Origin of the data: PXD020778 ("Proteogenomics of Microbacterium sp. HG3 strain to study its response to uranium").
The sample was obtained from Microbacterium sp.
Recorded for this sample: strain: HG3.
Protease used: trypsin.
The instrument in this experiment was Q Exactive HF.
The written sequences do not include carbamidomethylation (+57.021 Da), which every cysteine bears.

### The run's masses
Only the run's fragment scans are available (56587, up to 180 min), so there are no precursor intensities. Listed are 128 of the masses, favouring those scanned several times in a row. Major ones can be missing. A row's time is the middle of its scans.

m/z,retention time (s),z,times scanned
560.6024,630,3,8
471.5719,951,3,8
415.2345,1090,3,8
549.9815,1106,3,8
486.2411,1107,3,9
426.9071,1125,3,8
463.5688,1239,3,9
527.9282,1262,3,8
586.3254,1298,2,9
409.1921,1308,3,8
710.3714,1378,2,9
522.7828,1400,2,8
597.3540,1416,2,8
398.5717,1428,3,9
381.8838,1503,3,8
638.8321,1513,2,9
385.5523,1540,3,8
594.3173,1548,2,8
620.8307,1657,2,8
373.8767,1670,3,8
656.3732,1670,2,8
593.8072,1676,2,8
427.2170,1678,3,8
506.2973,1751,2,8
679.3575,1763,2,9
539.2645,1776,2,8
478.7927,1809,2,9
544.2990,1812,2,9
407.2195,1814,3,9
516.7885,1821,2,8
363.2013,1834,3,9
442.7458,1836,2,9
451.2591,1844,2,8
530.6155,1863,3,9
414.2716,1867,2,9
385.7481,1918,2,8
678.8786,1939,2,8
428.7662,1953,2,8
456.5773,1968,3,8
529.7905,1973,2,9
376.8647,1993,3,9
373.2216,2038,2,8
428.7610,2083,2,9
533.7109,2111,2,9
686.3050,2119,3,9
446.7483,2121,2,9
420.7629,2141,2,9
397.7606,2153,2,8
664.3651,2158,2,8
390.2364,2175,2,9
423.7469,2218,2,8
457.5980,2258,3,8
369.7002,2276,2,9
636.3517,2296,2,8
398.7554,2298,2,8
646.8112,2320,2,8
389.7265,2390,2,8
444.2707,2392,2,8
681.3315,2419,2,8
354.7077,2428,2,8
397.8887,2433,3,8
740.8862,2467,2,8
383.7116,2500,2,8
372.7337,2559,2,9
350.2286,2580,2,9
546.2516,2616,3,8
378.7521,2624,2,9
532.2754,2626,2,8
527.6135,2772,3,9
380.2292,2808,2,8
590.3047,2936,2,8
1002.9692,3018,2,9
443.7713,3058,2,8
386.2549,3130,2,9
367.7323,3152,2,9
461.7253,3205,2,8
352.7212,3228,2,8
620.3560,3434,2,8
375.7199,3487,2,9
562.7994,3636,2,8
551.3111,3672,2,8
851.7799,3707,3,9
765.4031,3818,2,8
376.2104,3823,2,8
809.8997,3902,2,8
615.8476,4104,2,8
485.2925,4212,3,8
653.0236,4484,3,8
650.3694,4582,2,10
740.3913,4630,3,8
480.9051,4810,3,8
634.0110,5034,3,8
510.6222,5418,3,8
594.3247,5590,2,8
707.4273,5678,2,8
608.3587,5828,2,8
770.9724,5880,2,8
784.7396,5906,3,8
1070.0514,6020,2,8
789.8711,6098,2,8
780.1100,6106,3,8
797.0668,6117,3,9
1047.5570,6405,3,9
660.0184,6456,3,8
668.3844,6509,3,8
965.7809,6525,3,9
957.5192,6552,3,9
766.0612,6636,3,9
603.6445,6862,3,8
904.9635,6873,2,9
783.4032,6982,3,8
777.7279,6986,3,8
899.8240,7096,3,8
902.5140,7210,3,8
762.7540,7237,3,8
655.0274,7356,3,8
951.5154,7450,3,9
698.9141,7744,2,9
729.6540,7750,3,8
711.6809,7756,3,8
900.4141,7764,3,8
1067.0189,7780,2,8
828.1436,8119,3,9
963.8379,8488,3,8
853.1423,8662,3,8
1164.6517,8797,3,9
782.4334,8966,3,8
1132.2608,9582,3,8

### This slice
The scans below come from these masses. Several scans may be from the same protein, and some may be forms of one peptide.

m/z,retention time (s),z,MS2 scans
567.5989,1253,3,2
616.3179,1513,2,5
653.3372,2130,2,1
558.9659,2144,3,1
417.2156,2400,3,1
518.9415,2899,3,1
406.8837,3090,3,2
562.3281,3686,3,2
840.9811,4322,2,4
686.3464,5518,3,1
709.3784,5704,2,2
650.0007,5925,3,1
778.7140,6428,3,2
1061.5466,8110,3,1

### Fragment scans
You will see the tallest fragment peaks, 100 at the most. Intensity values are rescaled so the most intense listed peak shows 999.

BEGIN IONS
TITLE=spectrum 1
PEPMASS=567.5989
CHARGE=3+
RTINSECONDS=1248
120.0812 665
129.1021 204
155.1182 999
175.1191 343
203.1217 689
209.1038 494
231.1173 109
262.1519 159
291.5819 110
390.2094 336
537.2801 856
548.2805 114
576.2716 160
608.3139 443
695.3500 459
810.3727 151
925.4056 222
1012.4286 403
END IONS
Ions assigned:
- 120.0812: F immonium
- 175.1191: y1
- 203.1217: a2
- 209.1038: int(HA)
- 231.1173: b2
- 262.1519: y2
- 390.2094: y3
- 537.2801: y4
- 548.2805: a5
- 576.2716: b5
- 608.3139: y5
- 695.3500: y6
- 810.3727: y7
- 925.4056: y8
- 1012.4286: y9
Top candidate: VMHAHLSDDSAFQSR [firm, 99%]
Protein: non-specific serine/threonine protein kinase (MLI01_10980, A0A4Y4B8J4, Microbacterium maritypicum)

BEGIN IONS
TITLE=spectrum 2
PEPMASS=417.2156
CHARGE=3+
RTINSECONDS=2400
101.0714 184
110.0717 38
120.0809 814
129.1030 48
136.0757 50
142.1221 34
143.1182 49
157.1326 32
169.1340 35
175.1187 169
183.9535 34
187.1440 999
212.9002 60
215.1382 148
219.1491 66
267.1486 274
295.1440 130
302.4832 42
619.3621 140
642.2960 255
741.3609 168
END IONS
Ions assigned:
- 110.0717: H immonium
- 120.0809: F immonium
- 175.1187: y1
- 187.1440: a2
- 215.1382: b2
- 267.1486: int(FF-CO)
- 295.1440: int(FF)
- 642.2960: y5
- 741.3609: y6
Top candidate: TLFFVSHNER [good, 90%]
Protein: ABC transporter ATP-binding protein (NMQ05_11410, A0ACD4B2B2, Microbacterium maritypicum)

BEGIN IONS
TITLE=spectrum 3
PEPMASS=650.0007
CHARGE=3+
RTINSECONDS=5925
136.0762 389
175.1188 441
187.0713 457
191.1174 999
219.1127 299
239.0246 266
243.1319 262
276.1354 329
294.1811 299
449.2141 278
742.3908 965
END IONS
Ions assigned:
- 187.0713: int(GE)
- 191.1174: a2
- 219.1127: b2
- 243.1319: int(EI)
- 276.1354: b3
- 294.1811: y2
- 449.2141: int(PHVD)
- 742.3908: y6
Top candidate: FAGEGFEIELIPHVDFK [good, 90%]

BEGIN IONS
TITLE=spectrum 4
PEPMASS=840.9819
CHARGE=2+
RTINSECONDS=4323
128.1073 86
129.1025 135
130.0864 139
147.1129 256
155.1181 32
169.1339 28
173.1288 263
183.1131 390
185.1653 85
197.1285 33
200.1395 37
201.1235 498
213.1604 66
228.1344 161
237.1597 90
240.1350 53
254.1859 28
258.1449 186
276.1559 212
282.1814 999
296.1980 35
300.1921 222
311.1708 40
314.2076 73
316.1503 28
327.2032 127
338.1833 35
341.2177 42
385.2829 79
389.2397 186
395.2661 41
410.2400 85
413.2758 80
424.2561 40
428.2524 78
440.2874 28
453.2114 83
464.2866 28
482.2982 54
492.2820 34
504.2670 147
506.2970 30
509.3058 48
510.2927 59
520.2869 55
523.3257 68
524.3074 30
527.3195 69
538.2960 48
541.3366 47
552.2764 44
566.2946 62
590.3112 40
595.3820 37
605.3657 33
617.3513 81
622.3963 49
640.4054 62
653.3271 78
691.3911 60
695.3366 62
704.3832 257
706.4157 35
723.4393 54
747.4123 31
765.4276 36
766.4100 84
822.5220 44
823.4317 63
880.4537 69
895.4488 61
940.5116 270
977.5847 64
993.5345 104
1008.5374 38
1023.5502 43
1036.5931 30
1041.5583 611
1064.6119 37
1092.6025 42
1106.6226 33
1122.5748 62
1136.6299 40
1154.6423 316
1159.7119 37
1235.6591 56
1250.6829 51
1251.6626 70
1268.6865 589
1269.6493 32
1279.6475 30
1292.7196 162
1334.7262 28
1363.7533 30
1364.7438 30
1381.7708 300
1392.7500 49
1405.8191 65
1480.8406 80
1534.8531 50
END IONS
Ions assigned:
- 129.1025: y1-H2O
- 130.0864: y1-NH3
- 147.1129: y1
- 173.1288: a2
- 183.1131: b2-H2O
- 185.1653: int(VL-CO)
- 200.1395: int(LN-CO)
- 201.1235: b2
- 213.1604: int(VL)
- 228.1344: int(LN)
- 258.1449: y2-H2O
- 276.1559: y2
- 282.1814: b3-H2O
- 296.1980: int(TVL-H2O)
- 300.1921: b3
- 314.2076: int(TVL)
- 316.1503: int(SID)
- 327.2032: int(VLN)
- 338.1833: int(TVH)
- 341.2177: int(LNL)
- 385.2829: a4
- 389.2397: y3
- 395.2661: b4-H2O
- 413.2758: b4
- 428.2524: int(TVLN)
- 440.2874: int(VLNL)
- 453.2114: int(HSID)
- 504.2670: y4
- 509.3058: b5-H2O
- 510.2927: b5-NH3
- 527.3195: b5
- 617.3513: y5
- 622.3963: b6-H2O
- 640.4054: b6
- 691.3911: y12++
- 704.3832: y6
- 723.4393: b7-H2O
- 823.4317: y7-H2O
- 940.5116: y8
- 977.5847: b9
- 1023.5502: y9-H2O
- 1041.5583: y9
- 1064.6119: b10
- 1136.6299: y10-H2O
- 1154.6423: y10
- 1250.6829: y11-H2O
- 1251.6626: y11-NH3
- 1268.6865: y11
- 1292.7196: b12
- 1363.7533: y12-H2O
- 1364.7438: y12-NH3
- 1381.7708: y12
- 1405.8191: b13
- 1480.8406: y13
- 1534.8531: b14
Top candidate: VTVLNLTVHSIDIEK [firm, 99%]

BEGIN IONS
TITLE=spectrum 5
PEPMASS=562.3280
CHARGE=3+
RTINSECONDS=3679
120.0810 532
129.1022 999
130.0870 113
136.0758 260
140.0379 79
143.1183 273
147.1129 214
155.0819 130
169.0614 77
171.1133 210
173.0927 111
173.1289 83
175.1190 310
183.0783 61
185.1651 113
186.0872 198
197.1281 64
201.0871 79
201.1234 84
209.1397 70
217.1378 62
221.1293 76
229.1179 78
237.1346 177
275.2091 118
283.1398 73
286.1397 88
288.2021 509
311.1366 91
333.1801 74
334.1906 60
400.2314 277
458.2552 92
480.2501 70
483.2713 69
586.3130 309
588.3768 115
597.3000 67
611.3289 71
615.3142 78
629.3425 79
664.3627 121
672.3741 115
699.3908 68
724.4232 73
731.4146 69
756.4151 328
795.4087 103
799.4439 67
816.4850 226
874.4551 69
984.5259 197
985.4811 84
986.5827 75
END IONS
Ions assigned:
- 120.0810: F immonium
- 129.1022: y1-H2O
- 130.0870: y1-NH3
- 147.1129: y1
- 237.1346: b2-NH3
- 275.2091: y2
- 286.1397: int(GLD)
- 400.2314: y7-NH3++
- 458.2552: b4
- 586.3130: b5
- 588.3768: y5
- 699.3908: b6
- 756.4151: b7
- 799.4439: y7-NH3
- 816.4850: y7
- 984.5259: b9
- 986.5827: y9
Top candidate: RPGFQLGLDIAEIKK [firm, 99%]

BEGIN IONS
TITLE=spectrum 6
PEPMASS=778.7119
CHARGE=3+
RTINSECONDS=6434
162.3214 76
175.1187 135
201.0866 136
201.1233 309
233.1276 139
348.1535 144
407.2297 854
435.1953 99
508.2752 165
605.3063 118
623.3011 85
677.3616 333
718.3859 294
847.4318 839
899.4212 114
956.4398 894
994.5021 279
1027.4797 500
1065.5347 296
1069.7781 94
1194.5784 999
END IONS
Ions assigned:
- 201.0866: int(AE)
- 348.1535: int(EFA)
- 407.2297: y3
- 435.1953: b3
- 508.2752: y4
- 605.3063: b5
- 623.3011: y5
- 718.3859: b6
- 847.4318: b7
- 899.4212: y7
- 956.4398: y8
- 994.5021: b8
- 1027.4797: y9
- 1065.5347: b9
- 1194.5784: b10
Top candidate: RYDGIIEFAELAGFEDTPYK [firm, 99%]
Protein: ABC transporter ATP-binding protein (NMQ05_11410, A0ACD4B2B2, Microbacterium maritypicum)

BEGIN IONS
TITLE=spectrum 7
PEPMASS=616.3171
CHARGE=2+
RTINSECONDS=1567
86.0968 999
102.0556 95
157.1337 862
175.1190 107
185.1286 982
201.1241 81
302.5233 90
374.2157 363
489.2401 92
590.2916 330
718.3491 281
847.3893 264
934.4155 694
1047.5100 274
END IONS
Ions assigned:
- 86.0968: L/I immonium
- 102.0556: E immonium
- 157.1337: a2
- 175.1190: y1
- 185.1286: b2
- 201.1241: int(LS)
- 374.2157: y4
- 489.2401: y5
- 590.2916: y6
- 718.3491: y7
- 847.3893: y8
- 934.4155: y9
- 1047.5100: y10
Top candidate: ALLSEQTDAAGR [firm, 99%]

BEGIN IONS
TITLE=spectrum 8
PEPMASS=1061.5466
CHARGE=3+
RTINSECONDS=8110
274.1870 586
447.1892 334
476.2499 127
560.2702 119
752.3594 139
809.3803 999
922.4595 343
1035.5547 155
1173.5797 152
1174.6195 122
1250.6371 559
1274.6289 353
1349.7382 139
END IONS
Ions assigned:
- 274.1870: y2
- 447.1892: int(PYGE)
- 476.2499: y4
- 560.2702: int(PYGEL)
- 752.3594: y6
- 809.3803: y7
- 922.4595: y8
- 1035.5547: y9
- 1173.5797: b13
- 1250.6371: y12
- 1274.6289: b14
Top candidate: FLADSGLGAGNAVTPYGELVGSALLGFESDVR [good, 90%]

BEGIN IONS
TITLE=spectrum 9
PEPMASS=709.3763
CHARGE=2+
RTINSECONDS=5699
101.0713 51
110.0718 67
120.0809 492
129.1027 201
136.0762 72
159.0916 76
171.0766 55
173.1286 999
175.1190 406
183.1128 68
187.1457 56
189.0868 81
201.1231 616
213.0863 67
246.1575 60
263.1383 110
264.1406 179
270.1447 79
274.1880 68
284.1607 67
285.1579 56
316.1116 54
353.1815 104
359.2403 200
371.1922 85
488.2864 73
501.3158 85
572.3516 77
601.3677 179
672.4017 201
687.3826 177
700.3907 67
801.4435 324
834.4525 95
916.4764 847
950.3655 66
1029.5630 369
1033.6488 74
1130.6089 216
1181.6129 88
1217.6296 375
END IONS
Ions assigned:
- 171.0766: int(ST-H2O)
- 173.1286: a2
- 175.1190: y1
- 183.1128: b2-H2O
- 189.0868: int(ST)
- 201.1231: b2
- 270.1447: b3-H2O
- 316.1116: int(DEA)
- 359.2403: y3
- 371.1922: b4-H2O
- 488.2864: y4
- 601.3677: y5
- 672.4017: y6
- 801.4435: y7
- 916.4764: y8
- 1029.5630: y9
- 1130.6089: y10
- 1217.6296: y11
Top candidate: SLSTIDEALEALR [good, 90%]

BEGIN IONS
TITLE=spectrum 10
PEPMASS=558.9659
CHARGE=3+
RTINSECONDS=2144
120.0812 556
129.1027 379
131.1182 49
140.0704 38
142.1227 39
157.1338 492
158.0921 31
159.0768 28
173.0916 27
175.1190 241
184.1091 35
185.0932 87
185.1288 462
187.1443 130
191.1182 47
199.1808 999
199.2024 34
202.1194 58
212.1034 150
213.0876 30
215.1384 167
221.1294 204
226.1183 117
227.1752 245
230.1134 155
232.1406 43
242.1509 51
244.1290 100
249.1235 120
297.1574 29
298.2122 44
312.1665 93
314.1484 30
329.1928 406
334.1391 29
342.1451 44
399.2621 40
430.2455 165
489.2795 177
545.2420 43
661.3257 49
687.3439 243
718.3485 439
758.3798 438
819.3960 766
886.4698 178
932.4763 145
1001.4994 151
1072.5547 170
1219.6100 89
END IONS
Ions assigned:
- 120.0812: F immonium
- 158.0921: y1-NH3
- 175.1190: y1
- 199.1808: a2
- 202.1194: int(QT-CO)
- 212.1034: int(QT-H2O)
- 221.1294: int(TF-CO)
- 227.1752: b2
- 230.1134: int(QT)
- 232.1406: y2
- 242.1509: int(LQ)
- 244.1290: int(DK)
- 249.1235: int(TF)
- 312.1665: y3-NH3
- 329.1928: y3
- 334.1391: int(FAD)
- 430.2455: y4
- 687.3439: y6
- 758.3798: y7
- 886.4698: y8
- 1001.4994: y9
- 1219.6100: y11
Top candidate: LLQTFADKAEQTPGR [firm, 99%]
Probable co-eluting peptide: ALITGGDSGIGR (2+, m/z 558.80): b2 185.1288, b3 298.2122, b4 399.2621, y5 489.2795, y7 661.3257, y8 718.3485, y9 819.3960, y10 932.4763

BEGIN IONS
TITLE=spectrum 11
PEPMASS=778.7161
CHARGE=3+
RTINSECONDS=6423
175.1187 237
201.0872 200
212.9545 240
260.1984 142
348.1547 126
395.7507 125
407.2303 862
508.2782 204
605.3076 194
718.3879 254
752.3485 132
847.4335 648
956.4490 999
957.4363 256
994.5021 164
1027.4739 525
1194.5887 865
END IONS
Same precursor as scan 6 and at about the same time. Shared peaks include scan 6's b5, b6, b7, b8, b10, y3, y4 and y9.
Ions assigned:
- 201.0872: int(AE)
- 348.1547: int(EFA)
- 407.2303: y3
- 508.2782: y4
- 605.3076: b5
- 718.3879: b6
- 752.3485: y6
- 847.4335: b7
- 994.5021: b8
- 1027.4739: y9
- 1194.5887: b10
Top candidate: RYDGIIEFAELAGFEDTPYK [firm, 99%]
Protein: ABC transporter ATP-binding protein (NMQ05_11410, A0ACD4B2B2, Microbacterium maritypicum)

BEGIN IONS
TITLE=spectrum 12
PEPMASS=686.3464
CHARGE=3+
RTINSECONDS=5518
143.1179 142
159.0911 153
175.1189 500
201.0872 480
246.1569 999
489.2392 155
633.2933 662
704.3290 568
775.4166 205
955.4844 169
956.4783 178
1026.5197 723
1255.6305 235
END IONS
Ions assigned:
- 175.1189: y1
- 201.0872: int(AE)
- 246.1569: y2
- 489.2392: y5
- 633.2933: y7
- 704.3290: y8
- 955.4844: b9
- 1026.5197: b10
Top candidate: RGIDDVVAEAVEVAGSGADAR [good, 90%]

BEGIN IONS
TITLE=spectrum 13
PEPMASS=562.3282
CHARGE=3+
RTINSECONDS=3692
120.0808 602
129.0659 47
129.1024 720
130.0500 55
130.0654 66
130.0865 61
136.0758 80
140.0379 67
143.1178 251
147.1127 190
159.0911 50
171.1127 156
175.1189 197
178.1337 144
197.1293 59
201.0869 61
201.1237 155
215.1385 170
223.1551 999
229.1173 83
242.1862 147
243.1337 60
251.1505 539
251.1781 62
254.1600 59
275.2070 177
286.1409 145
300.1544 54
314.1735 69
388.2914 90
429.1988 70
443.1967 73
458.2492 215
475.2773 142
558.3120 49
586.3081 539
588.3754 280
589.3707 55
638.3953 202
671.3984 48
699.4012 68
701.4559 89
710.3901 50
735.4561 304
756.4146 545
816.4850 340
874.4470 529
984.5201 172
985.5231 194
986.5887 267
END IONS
Same precursor as scan 5 and at about the same time. Recurring here: scan 5's b6, b7, b9, y1, y2, y5, y7 and y9.
Ions assigned:
- 120.0808: F immonium
- 129.1024: y1-H2O
- 130.0865: y1-NH3
- 147.1127: y1
- 254.1600: b2
- 275.2070: y2
- 286.1409: int(GLD)
- 300.1544: int(DIA)
- 314.1735: int(IAE)
- 388.2914: y3
- 429.1988: int(DIAE)
- 458.2492: b4
- 558.3120: a5
- 586.3081: b5
- 588.3754: y5
- 671.3984: a6
- 699.4012: b6
- 701.4559: y6
- 756.4146: b7
- 816.4850: y7
- 984.5201: b9
- 985.5231: b9 isotope
- 986.5887: y9
Top candidate: RPGFQLGLDIAEIKK [firm, 99%]

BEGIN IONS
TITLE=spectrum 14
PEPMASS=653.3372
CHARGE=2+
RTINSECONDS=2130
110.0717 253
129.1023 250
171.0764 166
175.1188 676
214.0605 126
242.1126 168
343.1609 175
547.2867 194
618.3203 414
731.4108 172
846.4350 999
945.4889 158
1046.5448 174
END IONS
Ions assigned:
- 171.0764: b2-H2O
- 175.1188: y1
- 242.1126: b3-H2O
- 343.1609: b4-H2O
- 547.2867: y5
- 618.3203: y6
- 731.4108: y7
- 846.4350: y8
- 945.4889: y9
- 1046.5448: y10
Top candidate: STATVDIAGDTVR [firm, 99%]

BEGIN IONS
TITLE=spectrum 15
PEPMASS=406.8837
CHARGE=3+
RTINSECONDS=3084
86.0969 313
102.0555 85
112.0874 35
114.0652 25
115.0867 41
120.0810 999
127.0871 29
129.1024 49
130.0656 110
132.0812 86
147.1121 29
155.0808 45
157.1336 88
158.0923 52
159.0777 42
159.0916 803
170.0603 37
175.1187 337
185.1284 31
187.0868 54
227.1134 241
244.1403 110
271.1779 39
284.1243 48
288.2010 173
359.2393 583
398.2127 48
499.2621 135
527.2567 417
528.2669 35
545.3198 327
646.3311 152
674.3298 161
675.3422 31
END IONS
Ions assigned:
- 86.0969: L/I immonium
- 102.0555: E immonium
- 112.0874: R-NH3 immonium
- 120.0810: F immonium
- 127.0871: int(PG-CO)
- 155.0808: int(PG)
- 157.1336: int(AL-CO)
- 158.0923: y1-NH3
- 159.0916: W immonium
- 175.1187: y1
- 185.1284: int(AL)
- 227.1134: b2-NH3
- 244.1403: b2
- 271.1779: y2-NH3
- 284.1243: int(PGE)
- 288.2010: y2
- 359.2393: y3
- 398.2127: b4
- 499.2621: a5
- 527.2567: b5
- 545.3198: y4
- 646.3311: a6
- 674.3298: b6
Top candidate: SRPGEFWALR [firm, 99%]
Protein: ABC transporter ATP-binding protein (NMQ05_11410, A0ACD4B2B2, Microbacterium maritypicum)

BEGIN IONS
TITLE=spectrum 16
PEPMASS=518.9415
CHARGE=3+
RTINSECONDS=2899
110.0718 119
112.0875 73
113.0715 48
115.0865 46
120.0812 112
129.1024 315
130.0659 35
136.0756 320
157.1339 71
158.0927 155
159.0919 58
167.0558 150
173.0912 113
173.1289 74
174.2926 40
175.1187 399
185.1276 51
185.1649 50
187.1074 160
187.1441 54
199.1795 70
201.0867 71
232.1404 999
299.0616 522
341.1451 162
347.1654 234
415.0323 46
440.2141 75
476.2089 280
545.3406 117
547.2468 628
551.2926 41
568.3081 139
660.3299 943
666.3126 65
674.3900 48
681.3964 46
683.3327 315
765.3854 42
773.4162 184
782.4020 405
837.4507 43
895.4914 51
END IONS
Ions assigned:
- 112.0875: R-NH3 immonium
- 157.1339: int(LA-CO)
- 158.0927: y1-NH3
- 173.0912: int(AE-CO)
- 175.1187: y1
- 185.1276: int(LA)
- 187.1074: a2
- 201.0867: int(AE)
- 232.1404: y2
- 341.1451: int(PEN)
- 347.1654: y3
- 440.2141: int(PENV)
- 476.2089: y4
- 547.2468: y5
- 660.3299: y6
- 666.3126: b6-NH3
- 683.3327: b6
- 773.4162: y7
- 782.4020: b7
- 895.4914: b8
Top candidate: DVKPENVLLAEDGR [firm, 99%]
Protein: non-specific serine/threonine protein kinase (MLI01_10980, A0A4Y4B8J4, Microbacterium maritypicum)

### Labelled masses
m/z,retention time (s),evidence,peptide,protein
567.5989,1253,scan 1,VMHAHLSDDSAFQSR,non-specific serine/threonine protein kinase (A0A4Y4B8J4)
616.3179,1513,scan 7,ALLSEQTDAAGR,-
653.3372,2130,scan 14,STATVDIAGDTVR,-
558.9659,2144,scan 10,LLQTFADKAEQTPGR,-
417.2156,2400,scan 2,TLFFVSHNER,ABC transporter ATP-binding protein (A0ACD4B2B2)
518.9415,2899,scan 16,DVKPENVLLAEDGR,non-specific serine/threonine protein kinase (A0A4Y4B8J4)
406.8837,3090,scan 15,SRPGEFWALR,ABC transporter ATP-binding protein (A0ACD4B2B2)
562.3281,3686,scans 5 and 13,RPGFQLGLDIAEIKK,-
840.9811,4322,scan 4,VTVLNLTVHSIDIEK,-
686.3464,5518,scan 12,RGIDDVVAEAVEVAGSGADAR,-
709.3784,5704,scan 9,SLSTIDEALEALR,-
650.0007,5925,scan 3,FAGEGFEIELIPHVDFK,-
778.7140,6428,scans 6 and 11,RYDGIIEFAELAGFEDTPYK,ABC transporter ATP-binding protein (A0ACD4B2B2)
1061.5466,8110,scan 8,FLADSGLGAGNAVTPYGELVGSALLGFESDVR,-

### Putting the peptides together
- Scans 1 and 16: 2 peptides of non-specific serine/threonine protein kinase (MLI01_10980, A0A4Y4B8J4, Microbacterium maritypicum). These scans cover residues 49-63 and 142-155 of its 648 residues.
- Scans 2, 6, 11 and 15: 3 peptides of ABC transporter ATP-binding protein (NMQ05_11410, A0ACD4B2B2, Microbacterium maritypicum). These scans cover residues 35-44, 127-146 and 199-208 of its 244 residues.